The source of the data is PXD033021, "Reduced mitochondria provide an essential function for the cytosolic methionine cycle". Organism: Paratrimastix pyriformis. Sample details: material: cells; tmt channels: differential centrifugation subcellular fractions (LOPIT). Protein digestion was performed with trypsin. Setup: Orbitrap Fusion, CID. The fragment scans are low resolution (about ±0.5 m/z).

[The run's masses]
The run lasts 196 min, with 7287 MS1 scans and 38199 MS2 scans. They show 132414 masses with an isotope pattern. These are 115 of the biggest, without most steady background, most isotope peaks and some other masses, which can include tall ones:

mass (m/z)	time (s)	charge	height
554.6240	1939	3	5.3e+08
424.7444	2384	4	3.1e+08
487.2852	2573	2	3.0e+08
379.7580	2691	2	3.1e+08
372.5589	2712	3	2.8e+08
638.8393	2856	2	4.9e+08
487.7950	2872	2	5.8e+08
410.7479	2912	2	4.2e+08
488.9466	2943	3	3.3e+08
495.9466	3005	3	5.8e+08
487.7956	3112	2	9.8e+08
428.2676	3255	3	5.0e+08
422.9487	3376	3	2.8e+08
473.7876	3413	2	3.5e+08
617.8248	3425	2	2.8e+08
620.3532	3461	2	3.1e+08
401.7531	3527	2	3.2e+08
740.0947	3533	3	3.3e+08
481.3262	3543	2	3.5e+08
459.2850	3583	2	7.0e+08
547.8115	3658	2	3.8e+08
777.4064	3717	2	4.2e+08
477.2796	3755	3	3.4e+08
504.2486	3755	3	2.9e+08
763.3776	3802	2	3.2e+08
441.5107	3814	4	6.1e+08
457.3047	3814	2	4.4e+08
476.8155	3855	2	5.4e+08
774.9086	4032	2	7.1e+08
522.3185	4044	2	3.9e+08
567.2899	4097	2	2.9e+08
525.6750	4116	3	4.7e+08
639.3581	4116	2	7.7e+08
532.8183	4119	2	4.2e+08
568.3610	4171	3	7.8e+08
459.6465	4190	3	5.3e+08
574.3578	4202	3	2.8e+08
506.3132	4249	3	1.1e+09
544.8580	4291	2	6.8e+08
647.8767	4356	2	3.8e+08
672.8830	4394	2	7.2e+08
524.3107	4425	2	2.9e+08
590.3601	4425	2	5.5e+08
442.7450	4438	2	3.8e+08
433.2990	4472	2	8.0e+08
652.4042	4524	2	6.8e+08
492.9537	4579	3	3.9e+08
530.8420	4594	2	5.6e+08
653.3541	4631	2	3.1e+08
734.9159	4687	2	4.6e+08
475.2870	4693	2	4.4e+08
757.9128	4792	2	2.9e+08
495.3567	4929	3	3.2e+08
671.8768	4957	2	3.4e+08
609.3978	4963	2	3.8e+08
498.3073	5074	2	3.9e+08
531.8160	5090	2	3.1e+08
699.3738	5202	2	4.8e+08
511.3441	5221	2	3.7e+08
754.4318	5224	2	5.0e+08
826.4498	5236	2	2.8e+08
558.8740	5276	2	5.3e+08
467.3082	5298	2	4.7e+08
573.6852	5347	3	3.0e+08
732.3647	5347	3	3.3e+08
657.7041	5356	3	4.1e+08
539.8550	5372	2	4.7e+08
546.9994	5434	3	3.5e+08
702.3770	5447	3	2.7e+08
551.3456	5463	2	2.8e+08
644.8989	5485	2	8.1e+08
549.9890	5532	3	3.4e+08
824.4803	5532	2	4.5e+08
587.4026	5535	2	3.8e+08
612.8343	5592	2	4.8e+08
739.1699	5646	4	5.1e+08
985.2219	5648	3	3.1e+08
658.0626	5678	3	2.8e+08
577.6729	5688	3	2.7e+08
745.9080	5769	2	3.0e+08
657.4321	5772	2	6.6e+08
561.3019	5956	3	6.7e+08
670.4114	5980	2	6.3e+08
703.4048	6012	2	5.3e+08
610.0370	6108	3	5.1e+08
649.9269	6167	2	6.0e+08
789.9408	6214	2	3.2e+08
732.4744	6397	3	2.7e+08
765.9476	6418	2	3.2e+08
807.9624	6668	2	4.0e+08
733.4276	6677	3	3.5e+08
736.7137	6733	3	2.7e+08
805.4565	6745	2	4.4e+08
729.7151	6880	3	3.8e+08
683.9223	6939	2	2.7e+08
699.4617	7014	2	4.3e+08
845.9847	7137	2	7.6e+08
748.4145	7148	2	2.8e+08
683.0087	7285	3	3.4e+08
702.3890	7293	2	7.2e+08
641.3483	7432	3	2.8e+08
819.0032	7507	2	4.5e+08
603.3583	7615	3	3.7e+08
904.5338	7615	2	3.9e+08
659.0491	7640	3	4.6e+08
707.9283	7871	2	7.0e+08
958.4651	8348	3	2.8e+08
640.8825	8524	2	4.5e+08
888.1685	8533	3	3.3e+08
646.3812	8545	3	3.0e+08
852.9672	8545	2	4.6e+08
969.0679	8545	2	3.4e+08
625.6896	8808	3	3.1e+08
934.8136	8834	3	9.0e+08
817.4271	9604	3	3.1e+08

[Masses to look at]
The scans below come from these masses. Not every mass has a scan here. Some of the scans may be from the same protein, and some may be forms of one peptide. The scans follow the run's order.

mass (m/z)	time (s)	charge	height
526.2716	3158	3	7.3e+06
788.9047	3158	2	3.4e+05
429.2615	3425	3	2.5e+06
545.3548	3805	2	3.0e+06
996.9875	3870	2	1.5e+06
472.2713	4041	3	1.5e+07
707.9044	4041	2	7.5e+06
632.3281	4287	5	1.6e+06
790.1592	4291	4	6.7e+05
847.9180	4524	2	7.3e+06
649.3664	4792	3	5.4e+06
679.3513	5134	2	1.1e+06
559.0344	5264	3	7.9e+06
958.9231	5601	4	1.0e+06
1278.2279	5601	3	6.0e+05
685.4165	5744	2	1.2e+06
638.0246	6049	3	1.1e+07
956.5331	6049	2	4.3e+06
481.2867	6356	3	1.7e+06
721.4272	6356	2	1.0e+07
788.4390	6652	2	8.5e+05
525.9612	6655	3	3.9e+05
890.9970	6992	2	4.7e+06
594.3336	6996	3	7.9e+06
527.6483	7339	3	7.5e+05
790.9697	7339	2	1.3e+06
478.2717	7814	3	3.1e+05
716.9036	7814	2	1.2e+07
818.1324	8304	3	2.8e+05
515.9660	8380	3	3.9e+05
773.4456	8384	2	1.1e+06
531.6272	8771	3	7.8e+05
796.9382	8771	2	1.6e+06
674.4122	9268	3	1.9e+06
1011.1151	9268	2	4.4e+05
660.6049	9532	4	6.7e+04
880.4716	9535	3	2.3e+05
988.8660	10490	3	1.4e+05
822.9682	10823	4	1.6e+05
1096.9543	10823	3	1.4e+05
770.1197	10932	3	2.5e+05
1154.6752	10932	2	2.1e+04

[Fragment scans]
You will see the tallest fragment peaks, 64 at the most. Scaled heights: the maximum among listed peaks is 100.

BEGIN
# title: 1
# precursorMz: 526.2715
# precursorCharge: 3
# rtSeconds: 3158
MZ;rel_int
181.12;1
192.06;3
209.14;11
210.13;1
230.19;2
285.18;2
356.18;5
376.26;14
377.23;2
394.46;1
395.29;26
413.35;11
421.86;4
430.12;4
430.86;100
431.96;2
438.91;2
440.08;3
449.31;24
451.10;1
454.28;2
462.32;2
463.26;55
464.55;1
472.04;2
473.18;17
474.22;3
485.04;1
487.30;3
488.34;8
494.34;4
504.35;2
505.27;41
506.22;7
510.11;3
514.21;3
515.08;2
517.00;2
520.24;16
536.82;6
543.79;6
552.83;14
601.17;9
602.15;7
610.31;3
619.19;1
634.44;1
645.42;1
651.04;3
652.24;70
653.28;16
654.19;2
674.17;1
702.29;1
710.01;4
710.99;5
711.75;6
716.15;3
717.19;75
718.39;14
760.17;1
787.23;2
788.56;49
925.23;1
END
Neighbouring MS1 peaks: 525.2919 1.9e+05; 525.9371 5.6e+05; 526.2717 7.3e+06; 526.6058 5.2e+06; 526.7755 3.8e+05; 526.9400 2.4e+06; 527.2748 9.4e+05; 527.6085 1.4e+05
Rank 1: (+229.16)-GADEDAHFEK(+229.16)
Chance of being right: 99%
From: Eukaryotic translation initiation factor 4G (PAPYR_1561, A0ABQ8URW8)
Peaks accounted for: [(376.26, "y1"), (377.23, "y1 isotope"), (430.86, "y5++"), (463.26, "b7++"), (473.18, "b3"), (474.22, "b3 isotope"), (487.30, "y2-H2O"), (505.27, "y2"), (506.22, "y2 isotope"), (520.24, "prec-H2O+++"), (536.82, "b8++"), (552.83, "y7++"), (601.17, "b9++"), (610.31, "y8++"), (652.24, "y3"), (653.28, "y3 isotope"), (717.19, "b5")]

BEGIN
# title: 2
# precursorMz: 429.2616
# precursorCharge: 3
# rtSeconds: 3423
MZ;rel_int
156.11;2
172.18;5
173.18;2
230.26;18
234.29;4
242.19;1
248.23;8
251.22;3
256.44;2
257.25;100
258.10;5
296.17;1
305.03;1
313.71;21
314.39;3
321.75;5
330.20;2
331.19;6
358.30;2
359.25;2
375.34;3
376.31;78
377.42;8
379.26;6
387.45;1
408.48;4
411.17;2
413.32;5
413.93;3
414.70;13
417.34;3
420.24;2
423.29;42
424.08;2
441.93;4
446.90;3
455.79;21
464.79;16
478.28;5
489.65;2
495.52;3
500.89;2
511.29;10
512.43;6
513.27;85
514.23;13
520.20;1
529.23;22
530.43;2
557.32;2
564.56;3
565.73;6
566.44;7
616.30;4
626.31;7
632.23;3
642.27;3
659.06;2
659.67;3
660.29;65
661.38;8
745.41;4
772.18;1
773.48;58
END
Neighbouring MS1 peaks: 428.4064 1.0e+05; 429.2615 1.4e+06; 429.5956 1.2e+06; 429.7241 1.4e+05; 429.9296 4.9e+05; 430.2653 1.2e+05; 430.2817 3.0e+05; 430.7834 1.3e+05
Rank 1: (+229.16)-TPTMIHK(+229.16)
Chance of being right: 99%
From: Nucleolar GTP-binding protein 1 (PAPYR_7675, A0ABQ8UF03)
Peaks accounted for: [(257.25, "y2++"), (313.71, "y3++"), (331.19, "b1"), (376.31, "y1"), (377.42, "y1 isotope"), (379.26, "y4++"), (423.29, "prec-H2O+++"), (455.79, "b6++"), (478.28, "y6++"), (511.29, "b3-H2O"), (513.27, "y2"), (514.23, "y2 isotope"), (529.23, "b3"), (530.43, "b3 isotope"), (626.31, "y3"), (642.27, "b4-H2O"), (660.29, "b4"), (661.38, "b4 isotope"), (773.48, "b5")]

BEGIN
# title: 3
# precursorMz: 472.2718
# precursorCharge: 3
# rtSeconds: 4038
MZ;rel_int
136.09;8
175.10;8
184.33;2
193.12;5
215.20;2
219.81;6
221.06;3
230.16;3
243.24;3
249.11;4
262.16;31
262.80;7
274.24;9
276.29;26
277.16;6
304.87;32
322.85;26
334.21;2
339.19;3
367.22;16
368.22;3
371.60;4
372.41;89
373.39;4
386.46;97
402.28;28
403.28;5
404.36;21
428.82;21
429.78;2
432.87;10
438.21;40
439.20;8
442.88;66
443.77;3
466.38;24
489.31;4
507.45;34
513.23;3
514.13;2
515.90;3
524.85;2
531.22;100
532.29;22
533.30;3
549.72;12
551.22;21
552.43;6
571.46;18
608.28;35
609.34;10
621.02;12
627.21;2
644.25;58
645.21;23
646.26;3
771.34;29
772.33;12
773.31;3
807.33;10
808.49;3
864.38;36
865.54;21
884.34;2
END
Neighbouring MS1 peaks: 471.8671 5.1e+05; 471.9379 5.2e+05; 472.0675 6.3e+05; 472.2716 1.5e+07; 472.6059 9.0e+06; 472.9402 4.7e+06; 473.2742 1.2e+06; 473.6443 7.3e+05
Rank 1: (+229.16)-HALGYLEQVR
Chance of being right: 99%
From: Nucleolar GTP-binding protein 1 (PAPYR_7675, A0ABQ8UF03)
Peaks accounted for: [(136.09, "imm. Y"), (175.10, "y1"), (274.24, "y2"), (276.29, "b3++"), (304.87, "b4++"), (322.85, "y5++"), (339.19, "a1"), (367.22, "b1"), (368.22, "b1 isotope"), (386.46, "b5++"), (402.28, "y3"), (403.28, "y3 isotope"), (404.36, "y6++"), (432.87, "y7++"), (438.21, "b2"), (439.20, "b2 isotope"), (442.88, "b6++"), (466.38, "prec-H2O+++"), (489.31, "y8++"), (507.45, "b7++"), (513.23, "y4-H2O"), (524.85, "y9++"), (531.22, "y4"), (532.29, "y4 isotope"), (551.22, "b3"), (571.46, "b8++"), (608.28, "b4"), (609.34, "b4 isotope"), (621.02, "b9++"), (644.25, "y5"), (645.21, "y5 isotope"), (771.34, "b5"), (772.33, "b5 isotope"), (807.33, "y6"), (808.49, "y6 isotope"), (864.38, "y7"), (865.54, "y7 isotope"), (884.34, "b6")]

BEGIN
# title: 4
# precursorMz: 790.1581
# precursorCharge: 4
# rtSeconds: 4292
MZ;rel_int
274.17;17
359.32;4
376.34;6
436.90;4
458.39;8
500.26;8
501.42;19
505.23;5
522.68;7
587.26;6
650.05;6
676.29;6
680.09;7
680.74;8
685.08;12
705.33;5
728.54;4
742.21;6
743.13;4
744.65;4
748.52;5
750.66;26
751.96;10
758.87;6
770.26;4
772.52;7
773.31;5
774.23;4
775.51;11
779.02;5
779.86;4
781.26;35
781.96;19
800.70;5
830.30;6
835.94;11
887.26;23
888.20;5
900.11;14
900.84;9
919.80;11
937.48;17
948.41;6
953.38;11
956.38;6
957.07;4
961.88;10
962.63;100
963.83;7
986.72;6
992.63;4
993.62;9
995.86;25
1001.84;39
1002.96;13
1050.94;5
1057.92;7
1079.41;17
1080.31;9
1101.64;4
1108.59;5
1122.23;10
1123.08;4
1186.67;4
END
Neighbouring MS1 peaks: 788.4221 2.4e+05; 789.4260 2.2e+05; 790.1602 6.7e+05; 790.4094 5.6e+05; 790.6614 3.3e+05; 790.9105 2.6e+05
Rank 1: (+229.16)-K(+229.16)REEGPAAAMVAEGEEEGAMRPEVR
Chance of being right: 99%
From: Nucleolar GTP-binding protein 1 (PAPYR_7675, A0ABQ8UF03)
Peaks accounted for: [(274.17, "y2"), (436.90, "b3++"), (500.26, "y4"), (501.42, "b4++"), (685.08, "b9++"), (750.66, "b10++"), (835.94, "b12++"), (900.11, "b13++"), (962.63, "b23+++"), (1001.84, "y19++ or b4"), (1079.41, "y21++"), (1122.23, "b17++")]

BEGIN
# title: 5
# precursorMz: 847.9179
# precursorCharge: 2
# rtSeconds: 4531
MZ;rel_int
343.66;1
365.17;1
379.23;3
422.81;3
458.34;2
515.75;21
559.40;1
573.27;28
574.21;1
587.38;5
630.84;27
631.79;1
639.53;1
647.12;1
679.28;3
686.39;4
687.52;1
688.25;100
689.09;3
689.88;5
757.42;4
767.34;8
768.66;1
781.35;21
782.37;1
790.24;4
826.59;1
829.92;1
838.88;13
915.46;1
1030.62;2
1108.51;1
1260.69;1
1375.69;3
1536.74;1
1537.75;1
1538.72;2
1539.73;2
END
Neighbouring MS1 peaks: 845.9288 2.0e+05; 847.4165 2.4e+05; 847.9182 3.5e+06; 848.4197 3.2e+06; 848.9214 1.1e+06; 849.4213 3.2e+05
Rank 1: (+229.16)-K(+229.16)VASADDDDWD
Chance of being right: 99%
From: Eukaryotic translation initiation factor 4G (PAPYR_1561, A0ABQ8URW8)
Peaks accounted for: [(458.34, "b5++"), (515.75, "b6++"), (559.40, "a1"), (573.27, "b7++"), (587.38, "b1"), (630.84, "b8++"), (647.12, "y5-H2O"), (679.28, "b9-H2O++"), (686.39, "b2"), (687.52, "b2 isotope"), (688.25, "b9++"), (757.42, "b3"), (781.35, "b10++"), (838.88, "prec-H2O++"), (1030.62, "b6"), (1260.69, "b8"), (1375.69, "b9")]

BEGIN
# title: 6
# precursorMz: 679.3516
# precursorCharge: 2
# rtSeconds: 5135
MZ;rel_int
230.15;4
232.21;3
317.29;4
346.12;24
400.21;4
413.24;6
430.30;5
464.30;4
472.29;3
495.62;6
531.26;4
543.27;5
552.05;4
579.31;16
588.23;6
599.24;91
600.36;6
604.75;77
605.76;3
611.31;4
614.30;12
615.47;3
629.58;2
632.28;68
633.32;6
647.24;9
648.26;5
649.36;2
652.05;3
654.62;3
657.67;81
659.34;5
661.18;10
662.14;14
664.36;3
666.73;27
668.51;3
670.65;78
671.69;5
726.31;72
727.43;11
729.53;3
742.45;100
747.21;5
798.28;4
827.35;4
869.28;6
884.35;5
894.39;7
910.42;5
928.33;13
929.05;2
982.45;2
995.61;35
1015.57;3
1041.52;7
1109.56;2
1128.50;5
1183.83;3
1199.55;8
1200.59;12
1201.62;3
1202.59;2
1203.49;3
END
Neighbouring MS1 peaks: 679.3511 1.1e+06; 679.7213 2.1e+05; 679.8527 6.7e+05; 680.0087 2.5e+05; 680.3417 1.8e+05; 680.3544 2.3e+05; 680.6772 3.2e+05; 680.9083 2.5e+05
Rank 1: (+229.16)-AYFDIESAGR
Chance of being right: 50%
From: DNA-directed DNA polymerase (PAPYR_12944, A0ABQ8U2M1), if the peptide is right
Peaks accounted for: [(232.21, "y2"), (464.30, "b2"), (611.31, "b3"), (614.30, "y6-H2O"), (615.47, "y6-H2O isotope"), (632.28, "y6"), (633.32, "y6 isotope"), (670.65, "prec-H2O++"), (726.31, "b4"), (727.43, "b4 isotope"), (747.21, "y7"), (894.39, "y8")]

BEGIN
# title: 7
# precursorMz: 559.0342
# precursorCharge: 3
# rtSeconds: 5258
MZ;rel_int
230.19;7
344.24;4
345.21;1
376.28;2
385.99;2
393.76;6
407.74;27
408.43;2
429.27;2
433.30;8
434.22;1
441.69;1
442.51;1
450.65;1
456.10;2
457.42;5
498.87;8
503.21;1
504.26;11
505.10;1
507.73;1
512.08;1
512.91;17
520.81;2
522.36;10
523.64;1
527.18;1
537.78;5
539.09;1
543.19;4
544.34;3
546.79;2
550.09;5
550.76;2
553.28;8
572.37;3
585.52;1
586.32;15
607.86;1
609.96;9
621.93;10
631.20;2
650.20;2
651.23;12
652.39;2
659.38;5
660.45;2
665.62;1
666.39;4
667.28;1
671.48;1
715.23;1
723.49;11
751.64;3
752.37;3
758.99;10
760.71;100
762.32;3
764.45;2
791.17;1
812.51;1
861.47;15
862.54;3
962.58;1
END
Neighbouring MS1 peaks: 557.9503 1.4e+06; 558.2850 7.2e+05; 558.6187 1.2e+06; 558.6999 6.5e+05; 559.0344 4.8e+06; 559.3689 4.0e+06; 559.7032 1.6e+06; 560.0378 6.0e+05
Rank 1: (+229.16)-NIK(+229.16)PLFAGK(+229.16)
Chance of being right: 99%
From: Nucleolar GTP-binding protein 1 (PAPYR_7675, A0ABQ8UF03)
Peaks accounted for: [(344.24, "b1"), (376.28, "y1"), (407.74, "b3++"), (429.27, "a2"), (433.30, "y2"), (434.22, "y2 isotope"), (457.42, "b2"), (504.26, "y3"), (505.10, "y3 isotope"), (512.91, "b5++"), (586.32, "b6++"), (609.96, "y7++"), (621.93, "b7++"), (651.23, "y4"), (652.39, "y4 isotope"), (666.39, "y8++"), (861.47, "y6"), (862.54, "y6 isotope")]

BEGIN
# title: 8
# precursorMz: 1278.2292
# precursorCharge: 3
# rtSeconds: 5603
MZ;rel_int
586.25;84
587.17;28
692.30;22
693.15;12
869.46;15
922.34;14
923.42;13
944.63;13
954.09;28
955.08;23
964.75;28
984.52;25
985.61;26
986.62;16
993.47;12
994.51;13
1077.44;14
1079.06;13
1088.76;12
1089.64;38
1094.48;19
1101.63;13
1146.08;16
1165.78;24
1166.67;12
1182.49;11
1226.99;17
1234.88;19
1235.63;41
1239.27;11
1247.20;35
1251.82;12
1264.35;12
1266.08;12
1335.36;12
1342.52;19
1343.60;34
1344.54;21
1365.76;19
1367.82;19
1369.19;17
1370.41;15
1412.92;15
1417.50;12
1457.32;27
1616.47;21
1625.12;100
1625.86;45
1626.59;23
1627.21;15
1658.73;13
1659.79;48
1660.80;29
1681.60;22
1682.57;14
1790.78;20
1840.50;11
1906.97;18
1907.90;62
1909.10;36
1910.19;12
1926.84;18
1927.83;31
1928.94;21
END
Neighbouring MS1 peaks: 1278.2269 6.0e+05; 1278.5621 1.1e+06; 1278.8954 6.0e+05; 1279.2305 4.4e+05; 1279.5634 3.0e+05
Rank 1: (+229.16)-LGADGPEDDEDEADMHPEGEEAEATATEGGMAK(+229.16)
Chance of being right: 90%
From: Nucleolar GTP-binding protein 1 (PAPYR_7675, A0ABQ8UF03)
Peaks accounted for: [(586.25, "b4"), (587.17, "b4 isotope"), (692.30, "y5"), (693.15, "y5 isotope"), (869.46, "b7"), (922.34, "y7"), (954.09, "y17++"), (984.52, "b8"), (993.47, "y8"), (1094.48, "y9"), (1165.78, "y10"), (1166.67, "y10 isotope"), (1234.88, "b21++"), (1343.60, "b11"), (1344.54, "b11 isotope"), (1365.76, "y12"), (1367.82, "y24++"), (1658.73, "b14"), (1681.60, "y30++"), (1906.97, "y17"), (1926.84, "b16")]

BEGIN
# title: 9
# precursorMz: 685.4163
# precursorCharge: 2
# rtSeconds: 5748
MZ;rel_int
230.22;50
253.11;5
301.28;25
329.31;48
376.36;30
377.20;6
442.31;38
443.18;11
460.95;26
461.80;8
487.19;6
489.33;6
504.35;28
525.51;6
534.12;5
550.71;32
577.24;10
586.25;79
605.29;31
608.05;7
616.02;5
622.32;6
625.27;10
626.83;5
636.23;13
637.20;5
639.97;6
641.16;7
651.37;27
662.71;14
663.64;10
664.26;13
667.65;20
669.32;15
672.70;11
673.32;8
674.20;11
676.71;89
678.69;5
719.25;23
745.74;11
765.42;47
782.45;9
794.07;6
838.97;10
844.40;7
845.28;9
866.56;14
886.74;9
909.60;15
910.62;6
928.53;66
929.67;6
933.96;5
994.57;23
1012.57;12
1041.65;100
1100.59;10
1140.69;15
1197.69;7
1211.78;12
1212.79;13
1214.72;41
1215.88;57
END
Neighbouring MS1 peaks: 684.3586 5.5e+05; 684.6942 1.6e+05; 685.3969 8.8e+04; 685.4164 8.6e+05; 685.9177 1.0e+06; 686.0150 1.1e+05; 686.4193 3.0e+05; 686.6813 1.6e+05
Rank 1: (+229.16)-VLYNFQK(+229.16)
Chance of being right: 99%
From: Nucleolar GTP-binding protein 1 (PAPYR_7675, A0ABQ8UF03)
Peaks accounted for: [(301.28, "a1"), (329.31, "b1"), (376.36, "y1"), (377.20, "y1 isotope"), (442.31, "b2"), (443.18, "b2 isotope"), (504.35, "y2"), (605.29, "b3"), (651.37, "y3"), (676.71, "prec-H2O++"), (765.42, "y4"), (866.56, "b5"), (928.53, "y5"), (929.67, "y5 isotope"), (994.57, "b6"), (1041.65, "y6")]

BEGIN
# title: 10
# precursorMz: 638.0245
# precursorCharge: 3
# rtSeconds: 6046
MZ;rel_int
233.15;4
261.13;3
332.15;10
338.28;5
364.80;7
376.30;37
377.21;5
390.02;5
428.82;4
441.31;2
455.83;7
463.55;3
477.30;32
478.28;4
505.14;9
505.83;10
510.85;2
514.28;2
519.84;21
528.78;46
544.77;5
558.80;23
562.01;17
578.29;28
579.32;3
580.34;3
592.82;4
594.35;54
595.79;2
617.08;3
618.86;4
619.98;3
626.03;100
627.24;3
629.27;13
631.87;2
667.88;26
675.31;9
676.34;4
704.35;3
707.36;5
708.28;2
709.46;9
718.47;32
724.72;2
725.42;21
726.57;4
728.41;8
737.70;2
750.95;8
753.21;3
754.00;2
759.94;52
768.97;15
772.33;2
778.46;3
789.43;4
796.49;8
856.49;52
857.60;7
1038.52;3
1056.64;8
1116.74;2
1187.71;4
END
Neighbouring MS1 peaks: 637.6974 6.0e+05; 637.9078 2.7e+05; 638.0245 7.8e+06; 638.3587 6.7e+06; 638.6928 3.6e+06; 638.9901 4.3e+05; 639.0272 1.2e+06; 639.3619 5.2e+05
Rank 1: (+229.16)-ANVDVQPYAFTTK(+229.16)
Chance of being right: 99%
From: Nucleolar GTP-binding protein 1 (PAPYR_7675, A0ABQ8UF03)
Peaks accounted for: [(376.30, "y1"), (377.21, "y1 isotope"), (428.82, "b6++"), (477.30, "y2"), (478.28, "y2 isotope"), (514.28, "b3"), (519.84, "y7-H2O++"), (528.78, "y7++"), (558.80, "b8++"), (578.29, "y3"), (579.32, "y3 isotope"), (592.82, "y8++"), (594.35, "b9++"), (629.27, "b4"), (667.88, "b10++"), (707.36, "y4-H2O"), (708.28, "y4-H2O isotope"), (709.46, "b11-H2O++"), (718.47, "b11++"), (725.42, "y4"), (726.57, "y4 isotope"), (728.41, "b5"), (759.94, "b12-H2O++"), (768.97, "b12++"), (778.46, "y5-H2O"), (796.49, "y5"), (856.49, "b6"), (857.60, "b6 isotope"), (1056.64, "y7"), (1187.71, "b9")]

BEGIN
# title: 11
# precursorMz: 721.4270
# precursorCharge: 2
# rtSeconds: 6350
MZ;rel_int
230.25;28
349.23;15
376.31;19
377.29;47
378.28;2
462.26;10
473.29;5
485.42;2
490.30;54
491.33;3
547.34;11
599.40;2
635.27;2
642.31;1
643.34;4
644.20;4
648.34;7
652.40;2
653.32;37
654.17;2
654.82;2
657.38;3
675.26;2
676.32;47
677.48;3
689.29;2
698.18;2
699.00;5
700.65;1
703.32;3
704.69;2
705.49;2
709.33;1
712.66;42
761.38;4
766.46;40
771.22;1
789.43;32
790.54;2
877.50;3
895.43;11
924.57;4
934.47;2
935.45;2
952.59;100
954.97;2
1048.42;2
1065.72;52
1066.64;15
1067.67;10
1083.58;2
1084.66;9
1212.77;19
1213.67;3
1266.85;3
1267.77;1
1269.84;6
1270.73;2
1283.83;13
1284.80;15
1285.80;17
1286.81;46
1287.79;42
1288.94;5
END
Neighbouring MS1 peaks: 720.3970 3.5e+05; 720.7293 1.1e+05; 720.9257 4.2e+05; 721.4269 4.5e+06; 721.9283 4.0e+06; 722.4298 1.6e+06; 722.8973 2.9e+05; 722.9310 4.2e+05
Rank 1: (+229.16)-FIGELYNK(+229.16)
Chance of being right: 99%
From: Eukaryotic translation initiation factor 4G (PAPYR_1561, A0ABQ8URW8)
Peaks accounted for: [(349.23, "a1"), (376.31, "y1"), (377.29, "b1"), (378.28, "b1 isotope"), (462.26, "a2"), (490.30, "y2 or b2"), (547.34, "b3"), (648.34, "a4"), (653.32, "y3"), (654.17, "y3 isotope"), (676.32, "b4"), (677.48, "b4 isotope"), (712.66, "prec-H2O++"), (761.38, "a5"), (766.46, "y4"), (789.43, "b5"), (790.54, "b5 isotope"), (877.50, "y5-H2O"), (895.43, "y5"), (924.57, "a6"), (952.59, "y6"), (1065.72, "y7")]

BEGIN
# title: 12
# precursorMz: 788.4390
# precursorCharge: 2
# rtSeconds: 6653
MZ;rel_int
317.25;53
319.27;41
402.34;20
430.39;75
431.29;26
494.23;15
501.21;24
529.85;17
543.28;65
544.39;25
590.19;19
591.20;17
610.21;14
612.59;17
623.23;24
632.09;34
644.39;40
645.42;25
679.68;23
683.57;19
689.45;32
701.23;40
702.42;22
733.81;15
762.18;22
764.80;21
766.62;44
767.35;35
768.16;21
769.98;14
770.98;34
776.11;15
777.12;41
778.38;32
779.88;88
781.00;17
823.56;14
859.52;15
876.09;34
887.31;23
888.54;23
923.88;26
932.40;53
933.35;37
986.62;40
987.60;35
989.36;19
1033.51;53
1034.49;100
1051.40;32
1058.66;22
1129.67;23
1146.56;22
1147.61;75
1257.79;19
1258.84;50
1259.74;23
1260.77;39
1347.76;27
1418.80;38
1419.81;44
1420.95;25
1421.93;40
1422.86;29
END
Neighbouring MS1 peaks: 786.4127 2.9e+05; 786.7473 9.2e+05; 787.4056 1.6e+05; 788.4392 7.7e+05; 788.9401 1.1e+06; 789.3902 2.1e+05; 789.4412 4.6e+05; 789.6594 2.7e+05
Rank 1: (+229.16)-SLITGWVAAEGSR
Chance of being right: 99%
From: Uncharacterized protein (PAPYR_5842, A0ABQ8UM70)
Peaks accounted for: [(317.25, "b1"), (319.27, "y3"), (402.34, "a2"), (430.39, "b2"), (431.29, "b2 isotope"), (501.21, "y5-H2O"), (543.28, "b3"), (544.39, "b3 isotope"), (590.19, "y6"), (644.39, "b4"), (683.57, "b5-H2O"), (689.45, "y7"), (701.23, "b5"), (702.42, "b5 isotope"), (779.88, "prec-H2O++"), (859.52, "a6"), (887.31, "b6"), (932.40, "y9"), (933.35, "y9 isotope"), (986.62, "b7"), (1033.51, "y10"), (1146.56, "y11"), (1257.79, "b10")]

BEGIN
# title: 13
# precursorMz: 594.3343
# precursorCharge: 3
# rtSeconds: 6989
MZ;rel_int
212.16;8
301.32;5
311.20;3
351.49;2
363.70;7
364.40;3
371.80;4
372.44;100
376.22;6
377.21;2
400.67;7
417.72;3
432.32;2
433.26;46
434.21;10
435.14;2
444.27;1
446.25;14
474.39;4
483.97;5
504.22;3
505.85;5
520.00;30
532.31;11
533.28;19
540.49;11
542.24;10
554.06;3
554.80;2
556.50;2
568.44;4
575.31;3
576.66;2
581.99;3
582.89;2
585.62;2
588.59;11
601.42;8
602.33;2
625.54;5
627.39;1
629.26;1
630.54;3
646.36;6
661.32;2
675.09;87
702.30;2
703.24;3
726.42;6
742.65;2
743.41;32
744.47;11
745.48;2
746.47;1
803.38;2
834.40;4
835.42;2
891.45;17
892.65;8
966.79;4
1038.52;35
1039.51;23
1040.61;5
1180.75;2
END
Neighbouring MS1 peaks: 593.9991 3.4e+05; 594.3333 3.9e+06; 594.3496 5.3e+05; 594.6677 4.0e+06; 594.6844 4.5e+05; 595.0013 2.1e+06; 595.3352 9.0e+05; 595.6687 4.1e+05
Rank 1: (+229.16)-TLMVC(+57.02)GFPNVGK(+229.16)
Chance of being right: 99%
From: Nucleolar GTP-binding protein 1 (PAPYR_7675, A0ABQ8UF03)
Peaks accounted for: [(372.44, "y5++"), (376.22, "y1"), (377.21, "y1 isotope"), (433.26, "y2"), (434.21, "y2 isotope"), (444.27, "b2"), (446.25, "b6++ or y6++"), (474.39, "y7++"), (520.00, "b7++"), (532.31, "y3"), (568.44, "b8++"), (575.31, "b3"), (588.59, "prec-H2O+++"), (646.36, "y4"), (675.09, "b10++"), (703.24, "b11++"), (743.41, "y5"), (744.47, "y5 isotope"), (834.40, "b5"), (835.42, "b5 isotope"), (891.45, "b6"), (892.65, "b6 isotope"), (1038.52, "b7"), (1039.51, "b7 isotope")]

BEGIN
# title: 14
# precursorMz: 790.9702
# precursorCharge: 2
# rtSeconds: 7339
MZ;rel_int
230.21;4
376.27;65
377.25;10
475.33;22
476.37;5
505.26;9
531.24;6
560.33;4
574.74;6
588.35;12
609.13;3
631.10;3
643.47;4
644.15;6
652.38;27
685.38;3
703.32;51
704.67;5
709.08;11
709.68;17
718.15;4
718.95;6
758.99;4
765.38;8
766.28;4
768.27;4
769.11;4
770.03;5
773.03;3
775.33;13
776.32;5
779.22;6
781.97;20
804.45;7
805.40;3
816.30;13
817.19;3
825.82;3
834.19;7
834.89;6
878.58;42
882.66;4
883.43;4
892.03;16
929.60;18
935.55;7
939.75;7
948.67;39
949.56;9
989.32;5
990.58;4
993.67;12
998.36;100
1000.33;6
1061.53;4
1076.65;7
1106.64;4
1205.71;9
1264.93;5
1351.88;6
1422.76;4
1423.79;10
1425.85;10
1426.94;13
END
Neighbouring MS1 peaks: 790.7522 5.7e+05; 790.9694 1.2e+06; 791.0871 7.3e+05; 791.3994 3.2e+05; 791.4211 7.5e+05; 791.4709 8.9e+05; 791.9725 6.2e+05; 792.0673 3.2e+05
Rank 1: (+229.16)-SGTIDLIFEK(+229.16)
Chance of being right: 99%
From: Eukaryotic translation initiation factor 4G (PAPYR_1561, A0ABQ8URW8)
Peaks accounted for: [(376.27, "y1"), (377.25, "y1 isotope"), (475.33, "b3"), (476.37, "b3 isotope"), (505.26, "y2"), (560.33, "a4"), (588.35, "b4"), (652.38, "y3"), (685.38, "b5-H2O"), (703.32, "b5"), (765.38, "y4"), (766.28, "y4 isotope"), (781.97, "prec-H2O++"), (816.30, "b6"), (817.19, "b6 isotope"), (878.58, "y5"), (929.60, "b7"), (993.67, "y6"), (1076.65, "b8"), (1106.64, "y7"), (1205.71, "b9")]

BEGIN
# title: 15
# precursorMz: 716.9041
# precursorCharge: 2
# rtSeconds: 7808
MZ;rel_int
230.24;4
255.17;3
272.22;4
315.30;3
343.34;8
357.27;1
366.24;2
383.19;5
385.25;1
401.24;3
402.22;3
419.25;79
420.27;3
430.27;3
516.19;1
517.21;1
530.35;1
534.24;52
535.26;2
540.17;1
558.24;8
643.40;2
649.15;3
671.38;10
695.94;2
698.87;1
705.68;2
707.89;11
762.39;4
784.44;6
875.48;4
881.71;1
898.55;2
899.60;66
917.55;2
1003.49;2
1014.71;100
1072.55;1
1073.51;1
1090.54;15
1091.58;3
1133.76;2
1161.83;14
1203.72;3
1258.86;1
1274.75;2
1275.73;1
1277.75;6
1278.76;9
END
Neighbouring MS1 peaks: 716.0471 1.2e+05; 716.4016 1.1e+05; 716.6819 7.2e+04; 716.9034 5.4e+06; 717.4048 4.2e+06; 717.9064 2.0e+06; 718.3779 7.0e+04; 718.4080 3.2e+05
Rank 1: (+229.16)-LSQILDDFPR
Chance of being right: 99%
From: Nucleolar GTP-binding protein 1 (PAPYR_7675, A0ABQ8UF03)
Peaks accounted for: [(255.17, "y2-NH3"), (272.22, "y2"), (315.30, "a1"), (343.34, "b1"), (401.24, "y3-H2O"), (419.25, "y3"), (420.27, "y3 isotope"), (430.27, "b2"), (530.35, "a3"), (534.24, "y4"), (535.26, "y4 isotope"), (558.24, "b3"), (643.40, "a4"), (671.38, "b4"), (707.89, "prec-H2O++"), (762.39, "y6"), (784.44, "b5"), (875.48, "y7"), (899.60, "b6"), (1014.71, "b7"), (1090.54, "y9"), (1091.58, "y9 isotope"), (1161.83, "b8")]

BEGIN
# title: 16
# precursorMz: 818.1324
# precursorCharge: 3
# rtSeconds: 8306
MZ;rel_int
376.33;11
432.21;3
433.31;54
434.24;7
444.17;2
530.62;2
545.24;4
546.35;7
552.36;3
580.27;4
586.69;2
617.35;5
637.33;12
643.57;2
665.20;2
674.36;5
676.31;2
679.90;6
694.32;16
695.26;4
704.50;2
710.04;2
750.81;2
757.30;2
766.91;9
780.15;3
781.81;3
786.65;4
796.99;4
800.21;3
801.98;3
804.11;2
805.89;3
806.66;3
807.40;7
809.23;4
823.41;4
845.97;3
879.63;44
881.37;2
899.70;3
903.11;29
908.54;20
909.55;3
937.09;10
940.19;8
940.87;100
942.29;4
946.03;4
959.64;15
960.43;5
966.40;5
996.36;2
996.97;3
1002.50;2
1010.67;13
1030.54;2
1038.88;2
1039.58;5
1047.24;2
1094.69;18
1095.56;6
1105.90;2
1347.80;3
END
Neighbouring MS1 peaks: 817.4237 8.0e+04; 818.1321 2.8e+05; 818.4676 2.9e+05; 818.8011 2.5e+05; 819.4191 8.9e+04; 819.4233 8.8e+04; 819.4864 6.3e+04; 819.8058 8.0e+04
Rank 1: (+229.16)-PMSPPNIQPGVGGALLGGFGK(+229.16)
Chance of being right: 99%
From: Uncharacterized protein (PAPYR_5842, A0ABQ8UM70)
Peaks accounted for: [(376.33, "y1"), (433.31, "y2"), (434.24, "y2 isotope"), (545.24, "b3"), (580.27, "y3"), (637.33, "y4"), (674.36, "b11++"), (676.31, "y5-H2O"), (679.90, "y13++"), (694.32, "y5"), (695.26, "y5 isotope"), (766.91, "b14++"), (807.40, "y6"), (823.41, "b15++"), (879.63, "b16++"), (908.54, "b17++"), (937.09, "b18++"), (966.40, "b7"), (1010.67, "b19++"), (1094.69, "b8"), (1095.56, "b8 isotope"), (1347.80, "b11")]

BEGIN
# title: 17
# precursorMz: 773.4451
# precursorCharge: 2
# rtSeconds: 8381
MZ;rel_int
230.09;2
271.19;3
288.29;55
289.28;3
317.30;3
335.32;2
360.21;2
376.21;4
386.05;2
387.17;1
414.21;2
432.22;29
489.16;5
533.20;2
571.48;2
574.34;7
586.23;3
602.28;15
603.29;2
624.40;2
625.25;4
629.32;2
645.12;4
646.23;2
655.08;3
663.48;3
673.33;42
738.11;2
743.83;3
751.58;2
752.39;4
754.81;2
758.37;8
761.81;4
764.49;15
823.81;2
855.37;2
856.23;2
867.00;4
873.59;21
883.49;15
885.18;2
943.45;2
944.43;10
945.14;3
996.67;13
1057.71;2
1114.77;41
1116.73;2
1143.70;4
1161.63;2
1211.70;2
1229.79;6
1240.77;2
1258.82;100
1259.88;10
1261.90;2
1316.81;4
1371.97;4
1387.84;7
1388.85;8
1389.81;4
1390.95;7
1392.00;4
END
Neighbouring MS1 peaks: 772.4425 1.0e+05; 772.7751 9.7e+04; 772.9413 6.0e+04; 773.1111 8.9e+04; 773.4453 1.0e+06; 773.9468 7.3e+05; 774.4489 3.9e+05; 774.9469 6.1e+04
Rank 1: (+229.16)-SDGLAPIIFDLR
Chance of being right: 99%
From: Uncharacterized protein (PAPYR_5842, A0ABQ8UM70)
Peaks accounted for: [(271.19, "y2-NH3"), (288.29, "y2"), (317.30, "b1"), (432.22, "b2"), (489.16, "b3"), (533.20, "y4-NH3"), (574.34, "a4"), (602.28, "b4"), (603.29, "b4 isotope"), (663.48, "y5"), (673.33, "b5"), (752.39, "b6-H2O"), (758.37, "y6-H2O"), (764.49, "prec-H2O++"), (873.59, "y7"), (883.49, "b7"), (944.43, "y8"), (996.67, "b8"), (1114.77, "y10"), (1143.70, "b9"), (1229.79, "y11"), (1240.77, "b10-H2O"), (1258.82, "b10"), (1259.88, "b10 isotope"), (1371.97, "b11")]

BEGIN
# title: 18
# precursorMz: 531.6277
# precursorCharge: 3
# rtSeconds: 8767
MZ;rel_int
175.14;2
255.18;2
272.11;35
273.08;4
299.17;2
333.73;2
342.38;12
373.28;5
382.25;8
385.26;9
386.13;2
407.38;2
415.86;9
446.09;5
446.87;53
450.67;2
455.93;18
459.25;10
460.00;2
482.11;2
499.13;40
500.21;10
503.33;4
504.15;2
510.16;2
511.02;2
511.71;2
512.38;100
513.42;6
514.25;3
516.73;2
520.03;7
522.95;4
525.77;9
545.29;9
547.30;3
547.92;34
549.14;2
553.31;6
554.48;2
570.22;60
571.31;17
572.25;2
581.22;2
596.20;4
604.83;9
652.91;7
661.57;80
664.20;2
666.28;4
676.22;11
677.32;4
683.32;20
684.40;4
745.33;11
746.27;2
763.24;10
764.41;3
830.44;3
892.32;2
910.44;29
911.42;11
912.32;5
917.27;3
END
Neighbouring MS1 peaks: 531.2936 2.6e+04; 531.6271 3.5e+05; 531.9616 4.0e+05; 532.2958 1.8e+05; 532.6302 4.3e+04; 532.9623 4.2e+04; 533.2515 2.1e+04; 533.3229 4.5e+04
Rank 1: (+229.16)-TDVMSFIANLPR
Chance of being right: 99%
From: Eukaryotic translation initiation factor 4G (PAPYR_1561, A0ABQ8URW8)
Peaks accounted for: [(175.14, "y1"), (272.11, "y2"), (342.38, "y6++"), (382.25, "b5++"), (385.26, "y3"), (386.13, "y3 isotope"), (415.86, "y7++"), (446.09, "b2"), (446.87, "b6-H2O++"), (455.93, "b6++"), (459.25, "y8++"), (499.13, "y4"), (500.21, "y4 isotope"), (503.33, "b7-H2O++"), (512.38, "b7++"), (525.77, "prec-H2O+++"), (545.29, "b3"), (547.92, "b8++"), (553.31, "y5-NH3"), (554.48, "y5-NH3 isotope"), (570.22, "y5"), (571.31, "y5 isotope"), (604.83, "b9++"), (661.57, "b10++"), (676.22, "b4"), (677.32, "b4 isotope"), (683.32, "y6"), (684.40, "y6 isotope"), (745.33, "b5-H2O"), (746.27, "b5-H2O isotope"), (763.24, "b5"), (764.41, "b5 isotope"), (830.44, "y7"), (910.44, "b6"), (911.42, "b6 isotope")]

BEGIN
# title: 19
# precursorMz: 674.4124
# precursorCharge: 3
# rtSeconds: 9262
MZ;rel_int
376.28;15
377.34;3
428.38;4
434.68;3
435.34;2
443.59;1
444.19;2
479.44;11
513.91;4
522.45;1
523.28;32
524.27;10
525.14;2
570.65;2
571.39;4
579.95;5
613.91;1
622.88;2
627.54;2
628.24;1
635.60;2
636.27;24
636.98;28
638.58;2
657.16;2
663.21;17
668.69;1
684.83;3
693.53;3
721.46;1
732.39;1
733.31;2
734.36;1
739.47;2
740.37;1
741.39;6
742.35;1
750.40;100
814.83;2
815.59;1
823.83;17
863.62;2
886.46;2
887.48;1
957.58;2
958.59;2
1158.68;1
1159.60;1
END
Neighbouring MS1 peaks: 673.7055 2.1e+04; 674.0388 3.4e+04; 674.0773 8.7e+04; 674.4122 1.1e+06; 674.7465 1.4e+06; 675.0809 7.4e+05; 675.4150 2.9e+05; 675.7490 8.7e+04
Rank 1: (+229.16)-VVPLTFASNINLFK(+229.16)
Chance of being right: 99%
From: Eukaryotic translation initiation factor 4G (PAPYR_1561, A0ABQ8URW8)
Peaks accounted for: [(376.28, "y1"), (377.34, "y1 isotope"), (428.38, "b2"), (479.44, "b7++"), (513.91, "b8-H2O++"), (523.28, "y2"), (524.27, "y2 isotope"), (579.95, "b9++"), (636.27, "y3 or b10++"), (693.53, "b11++"), (739.47, "b5"), (740.37, "b5 isotope"), (750.40, "y4"), (823.83, "b13++"), (863.62, "y5"), (957.58, "b7")]

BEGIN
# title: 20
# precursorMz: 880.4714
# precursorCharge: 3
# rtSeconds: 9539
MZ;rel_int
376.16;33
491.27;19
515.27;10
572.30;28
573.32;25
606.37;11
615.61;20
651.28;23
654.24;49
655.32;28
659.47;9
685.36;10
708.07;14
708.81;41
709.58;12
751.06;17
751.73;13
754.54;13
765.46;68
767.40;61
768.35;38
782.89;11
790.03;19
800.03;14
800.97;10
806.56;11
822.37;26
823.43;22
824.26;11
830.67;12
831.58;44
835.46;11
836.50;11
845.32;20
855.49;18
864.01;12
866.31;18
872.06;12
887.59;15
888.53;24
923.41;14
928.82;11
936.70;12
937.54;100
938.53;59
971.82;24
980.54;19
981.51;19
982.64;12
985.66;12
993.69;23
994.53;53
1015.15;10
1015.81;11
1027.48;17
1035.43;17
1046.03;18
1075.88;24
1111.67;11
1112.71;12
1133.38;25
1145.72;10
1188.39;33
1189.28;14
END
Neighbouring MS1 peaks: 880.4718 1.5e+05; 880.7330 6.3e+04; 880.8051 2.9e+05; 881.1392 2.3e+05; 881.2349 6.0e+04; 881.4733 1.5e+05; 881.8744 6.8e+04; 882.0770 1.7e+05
Rank 1: (+229.16)-LNDIHPFYADLMNVLYDK(+229.16)
Chance of being right: 99%
From: Nucleolar GTP-binding protein 1 (PAPYR_7675, A0ABQ8UF03)
Peaks accounted for: [(376.16, "y1"), (491.27, "y2"), (572.30, "b3"), (651.28, "b9++"), (654.24, "y3"), (655.32, "y3 isotope"), (685.36, "b4"), (708.81, "b10++"), (767.40, "y4"), (768.35, "y4 isotope"), (822.37, "b5"), (866.31, "y5"), (887.59, "b13++"), (980.54, "y6"), (993.69, "b15++")]

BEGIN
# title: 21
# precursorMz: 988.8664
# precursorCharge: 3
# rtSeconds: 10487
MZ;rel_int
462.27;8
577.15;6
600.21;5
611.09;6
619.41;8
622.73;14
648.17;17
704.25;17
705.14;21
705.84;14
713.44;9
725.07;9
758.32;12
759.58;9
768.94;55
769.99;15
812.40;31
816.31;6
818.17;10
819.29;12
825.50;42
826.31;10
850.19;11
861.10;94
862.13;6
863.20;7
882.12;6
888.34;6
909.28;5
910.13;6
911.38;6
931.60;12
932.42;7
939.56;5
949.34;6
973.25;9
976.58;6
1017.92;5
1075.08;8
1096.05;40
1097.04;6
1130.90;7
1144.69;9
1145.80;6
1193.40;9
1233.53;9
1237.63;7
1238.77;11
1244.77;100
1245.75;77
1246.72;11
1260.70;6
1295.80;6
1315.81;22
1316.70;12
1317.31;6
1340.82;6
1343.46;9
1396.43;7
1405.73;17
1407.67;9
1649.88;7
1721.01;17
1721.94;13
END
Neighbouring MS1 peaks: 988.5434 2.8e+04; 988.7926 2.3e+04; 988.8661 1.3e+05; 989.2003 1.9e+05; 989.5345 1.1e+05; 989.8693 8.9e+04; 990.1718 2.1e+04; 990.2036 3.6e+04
Rank 1: (+229.16)-VASLLVDM(+15.99)YGLELAPSELIQDSISR
Chance of being right: 99%
From: Eukaryotic translation initiation factor 4G (PAPYR_1561, A0ABQ8URW8)
Peaks accounted for: [(462.27, "y4"), (619.41, "b9++"), (648.17, "b10++"), (713.44, "b5"), (768.94, "b12++"), (812.40, "b6"), (825.50, "b13++"), (861.10, "b14++"), (931.60, "y8"), (932.42, "y8 isotope"), (1017.92, "b17++"), (1130.90, "b19++"), (1237.63, "b9"), (1244.77, "y11"), (1245.75, "y11 isotope"), (1295.80, "b22++"), (1315.81, "y12"), (1316.70, "y12 isotope"), (1343.46, "b23-H2O++"), (1407.67, "b11"), (1649.88, "b13"), (1721.01, "b14"), (1721.94, "b14 isotope")]

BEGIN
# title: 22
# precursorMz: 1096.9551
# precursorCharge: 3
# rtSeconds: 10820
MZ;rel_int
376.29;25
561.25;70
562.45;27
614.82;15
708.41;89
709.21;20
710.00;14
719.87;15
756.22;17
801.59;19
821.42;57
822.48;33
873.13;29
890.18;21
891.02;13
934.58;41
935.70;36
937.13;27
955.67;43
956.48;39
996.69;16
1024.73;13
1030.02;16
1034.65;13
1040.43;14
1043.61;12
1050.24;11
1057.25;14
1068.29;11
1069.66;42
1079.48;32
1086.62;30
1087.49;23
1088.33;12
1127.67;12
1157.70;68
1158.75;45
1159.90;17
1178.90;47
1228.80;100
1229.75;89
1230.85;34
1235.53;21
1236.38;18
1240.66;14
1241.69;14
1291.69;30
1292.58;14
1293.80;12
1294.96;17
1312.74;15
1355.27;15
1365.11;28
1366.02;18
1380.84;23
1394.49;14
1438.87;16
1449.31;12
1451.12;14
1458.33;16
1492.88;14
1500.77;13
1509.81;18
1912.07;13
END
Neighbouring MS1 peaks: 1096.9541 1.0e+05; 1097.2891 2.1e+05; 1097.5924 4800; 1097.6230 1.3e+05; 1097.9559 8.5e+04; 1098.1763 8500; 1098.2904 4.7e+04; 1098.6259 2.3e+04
Rank 1: (+229.16)-QLSQDATLAAPLASSLISDSGVLLFGQK(+229.16)
Chance of being right: 99%
From: Uncharacterized protein (PAPYR_5842, A0ABQ8UM70)
Peaks accounted for: [(376.29, "y1"), (561.25, "y3"), (562.45, "y3 isotope"), (614.82, "b10++"), (708.41, "y4"), (719.87, "b12++"), (821.42, "y5"), (822.48, "y5 isotope"), (890.18, "b16-H2O++"), (934.58, "y6"), (955.67, "b17++"), (1086.62, "b8"), (1087.49, "b8 isotope"), (1157.70, "b9"), (1228.80, "b10"), (1229.75, "b10 isotope"), (1291.69, "b24++"), (1365.11, "b25++"), (1438.87, "b12"), (1492.88, "y12"), (1509.81, "b13")]

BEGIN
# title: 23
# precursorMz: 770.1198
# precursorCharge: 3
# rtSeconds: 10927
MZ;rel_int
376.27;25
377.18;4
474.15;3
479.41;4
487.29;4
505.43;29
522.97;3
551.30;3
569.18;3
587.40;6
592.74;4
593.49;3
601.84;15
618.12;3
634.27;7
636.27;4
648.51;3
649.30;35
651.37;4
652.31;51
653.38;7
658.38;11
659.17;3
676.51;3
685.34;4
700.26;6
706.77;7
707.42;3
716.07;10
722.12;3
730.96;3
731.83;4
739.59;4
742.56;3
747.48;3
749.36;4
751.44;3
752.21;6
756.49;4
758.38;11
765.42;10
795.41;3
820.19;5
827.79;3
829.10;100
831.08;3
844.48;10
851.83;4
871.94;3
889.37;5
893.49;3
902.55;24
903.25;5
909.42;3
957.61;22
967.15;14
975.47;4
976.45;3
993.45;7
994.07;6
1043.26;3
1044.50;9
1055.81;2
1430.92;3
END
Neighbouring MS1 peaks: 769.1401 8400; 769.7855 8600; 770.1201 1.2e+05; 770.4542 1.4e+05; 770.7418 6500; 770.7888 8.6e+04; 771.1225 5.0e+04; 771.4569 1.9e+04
Compared with scan 14, the neutral mass is about 727.41 Da heavier. The peaks in common include scan 14's y1, y2, y3, y4 and y6. Shifted by that mass: scan 14's b5 to 1430.92 (b12 here).
Rank 1: (+229.16)-ITSAEILSGTIDLIFEK(+229.16)
Chance of being right: 99%
From: Eukaryotic translation initiation factor 4G (PAPYR_1561, A0ABQ8URW8)
Peaks accounted for: [(376.27, "y1"), (377.18, "y1 isotope"), (487.29, "y2-H2O"), (505.43, "y2"), (522.97, "b8++"), (551.30, "b9++"), (601.84, "b10++"), (634.27, "y3-H2O"), (649.30, "b11-H2O++"), (652.31, "y3"), (653.38, "y3 isotope"), (658.38, "b11++"), (676.51, "y10++"), (716.07, "b12++"), (747.48, "y4-H2O"), (765.42, "y4"), (829.10, "b14++"), (844.48, "b6"), (902.55, "b15++"), (957.61, "b7"), (967.15, "b16++"), (993.45, "y6"), (1044.50, "b8"), (1430.92, "b12")]

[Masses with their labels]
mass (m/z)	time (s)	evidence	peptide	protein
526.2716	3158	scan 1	(+229.16)-GADEDAHFEK(+229.16)	Eukaryotic translation initiation factor 4G (A0ABQ8URW8)
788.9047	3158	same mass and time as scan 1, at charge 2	(+229.16)-GADEDAHFEK(+229.16)	Eukaryotic translation initiation factor 4G (A0ABQ8URW8)
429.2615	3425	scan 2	(+229.16)-TPTMIHK(+229.16)	Nucleolar GTP-binding protein 1 (A0ABQ8UF03)
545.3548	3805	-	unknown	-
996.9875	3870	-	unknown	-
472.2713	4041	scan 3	(+229.16)-HALGYLEQVR	Nucleolar GTP-binding protein 1 (A0ABQ8UF03)
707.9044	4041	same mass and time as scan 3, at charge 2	(+229.16)-HALGYLEQVR	Nucleolar GTP-binding protein 1 (A0ABQ8UF03)
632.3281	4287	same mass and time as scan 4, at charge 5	(+229.16)-K(+229.16)REEGPAAAMVAEGEEEGAMRPEVR	Nucleolar GTP-binding protein 1 (A0ABQ8UF03)
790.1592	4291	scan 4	(+229.16)-K(+229.16)REEGPAAAMVAEGEEEGAMRPEVR	Nucleolar GTP-binding protein 1 (A0ABQ8UF03)
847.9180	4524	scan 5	(+229.16)-K(+229.16)VASADDDDWD	Eukaryotic translation initiation factor 4G (A0ABQ8URW8)
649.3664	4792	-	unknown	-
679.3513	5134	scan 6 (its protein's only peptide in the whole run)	(+229.16)-AYFDIESAGR (uncertain)	DNA-directed DNA polymerase (A0ABQ8U2M1), if the peptide is right (rests on one peptide)
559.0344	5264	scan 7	(+229.16)-NIK(+229.16)PLFAGK(+229.16)	Nucleolar GTP-binding protein 1 (A0ABQ8UF03)
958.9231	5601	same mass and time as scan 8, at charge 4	(+229.16)-LGADGPEDDEDEADMHPEGEEAEATATEGGMAK(+229.16)	Nucleolar GTP-binding protein 1 (A0ABQ8UF03)
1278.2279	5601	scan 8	(+229.16)-LGADGPEDDEDEADMHPEGEEAEATATEGGMAK(+229.16)	Nucleolar GTP-binding protein 1 (A0ABQ8UF03)
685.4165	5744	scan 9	(+229.16)-VLYNFQK(+229.16)	Nucleolar GTP-binding protein 1 (A0ABQ8UF03)
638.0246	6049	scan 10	(+229.16)-ANVDVQPYAFTTK(+229.16)	Nucleolar GTP-binding protein 1 (A0ABQ8UF03)
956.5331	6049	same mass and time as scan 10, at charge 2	(+229.16)-ANVDVQPYAFTTK(+229.16)	Nucleolar GTP-binding protein 1 (A0ABQ8UF03)
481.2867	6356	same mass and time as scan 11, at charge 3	(+229.16)-FIGELYNK(+229.16)	Eukaryotic translation initiation factor 4G (A0ABQ8URW8)
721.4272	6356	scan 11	(+229.16)-FIGELYNK(+229.16)	Eukaryotic translation initiation factor 4G (A0ABQ8URW8)
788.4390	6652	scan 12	(+229.16)-SLITGWVAAEGSR	Uncharacterized protein (A0ABQ8UM70)
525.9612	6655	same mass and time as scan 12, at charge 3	(+229.16)-SLITGWVAAEGSR	Uncharacterized protein (A0ABQ8UM70)
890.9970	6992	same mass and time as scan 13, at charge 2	(+229.16)-TLMVC(+57.02)GFPNVGK(+229.16)	Nucleolar GTP-binding protein 1 (A0ABQ8UF03)
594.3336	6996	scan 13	(+229.16)-TLMVC(+57.02)GFPNVGK(+229.16)	Nucleolar GTP-binding protein 1 (A0ABQ8UF03)
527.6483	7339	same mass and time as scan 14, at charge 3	(+229.16)-SGTIDLIFEK(+229.16)	Eukaryotic translation initiation factor 4G (A0ABQ8URW8)
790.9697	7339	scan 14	(+229.16)-SGTIDLIFEK(+229.16)	Eukaryotic translation initiation factor 4G (A0ABQ8URW8)
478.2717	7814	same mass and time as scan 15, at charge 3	(+229.16)-LSQILDDFPR	Nucleolar GTP-binding protein 1 (A0ABQ8UF03)
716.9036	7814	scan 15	(+229.16)-LSQILDDFPR	Nucleolar GTP-binding protein 1 (A0ABQ8UF03)
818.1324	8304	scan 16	(+229.16)-PMSPPNIQPGVGGALLGGFGK(+229.16)	Uncharacterized protein (A0ABQ8UM70)
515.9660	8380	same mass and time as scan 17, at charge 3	(+229.16)-SDGLAPIIFDLR	Uncharacterized protein (A0ABQ8UM70)
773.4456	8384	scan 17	(+229.16)-SDGLAPIIFDLR	Uncharacterized protein (A0ABQ8UM70)
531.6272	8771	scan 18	(+229.16)-TDVMSFIANLPR	Eukaryotic translation initiation factor 4G (A0ABQ8URW8)
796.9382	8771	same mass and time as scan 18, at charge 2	(+229.16)-TDVMSFIANLPR	Eukaryotic translation initiation factor 4G (A0ABQ8URW8)
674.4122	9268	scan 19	(+229.16)-VVPLTFASNINLFK(+229.16)	Eukaryotic translation initiation factor 4G (A0ABQ8URW8)
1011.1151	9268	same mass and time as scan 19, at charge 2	(+229.16)-VVPLTFASNINLFK(+229.16)	Eukaryotic translation initiation factor 4G (A0ABQ8URW8)
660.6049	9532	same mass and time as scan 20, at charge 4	(+229.16)-LNDIHPFYADLMNVLYDK(+229.16)	Nucleolar GTP-binding protein 1 (A0ABQ8UF03)
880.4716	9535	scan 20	(+229.16)-LNDIHPFYADLMNVLYDK(+229.16)	Nucleolar GTP-binding protein 1 (A0ABQ8UF03)
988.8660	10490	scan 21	(+229.16)-VASLLVDM(+15.99)YGLELAPSELIQDSISR	Eukaryotic translation initiation factor 4G (A0ABQ8URW8)
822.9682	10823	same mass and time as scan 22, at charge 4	(+229.16)-QLSQDATLAAPLASSLISDSGVLLFGQK(+229.16)	Uncharacterized protein (A0ABQ8UM70)
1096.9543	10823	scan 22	(+229.16)-QLSQDATLAAPLASSLISDSGVLLFGQK(+229.16)	Uncharacterized protein (A0ABQ8UM70)
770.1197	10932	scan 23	(+229.16)-ITSAEILSGTIDLIFEK(+229.16)	Eukaryotic translation initiation factor 4G (A0ABQ8URW8)
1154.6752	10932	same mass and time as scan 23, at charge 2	(+229.16)-ITSAEILSGTIDLIFEK(+229.16)	Eukaryotic translation initiation factor 4G (A0ABQ8URW8)

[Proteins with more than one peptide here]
- Scans 1, 5, 11, 14, 18, 19, 21 and 23: 8 peptides of Eukaryotic translation initiation factor 4G (PAPYR_1561, A0ABQ8URW8). These scans cover residues 402-418, 533-540, 1033-1067, 1098-1111 and 1311-1333 of its 1333 residues.
- Scans 2, 3, 4, 7, 8, 9, 10, 13, 15 and 20: 10 peptides of Nucleolar GTP-binding protein 1 (PAPYR_7675, A0ABQ8UF03). These scans cover residues 2-8, 30-36, 62-89, 146-155, 170-181, 191-203, 273-281, 421-445 and 573-605 of its 735 residues.
- Scans 12, 16, 17 and 22: 4 peptides of Uncharacterized protein (PAPYR_5842, A0ABQ8UM70). These scans cover residues 114-134, 156-195 and 354-366 of its 717 residues.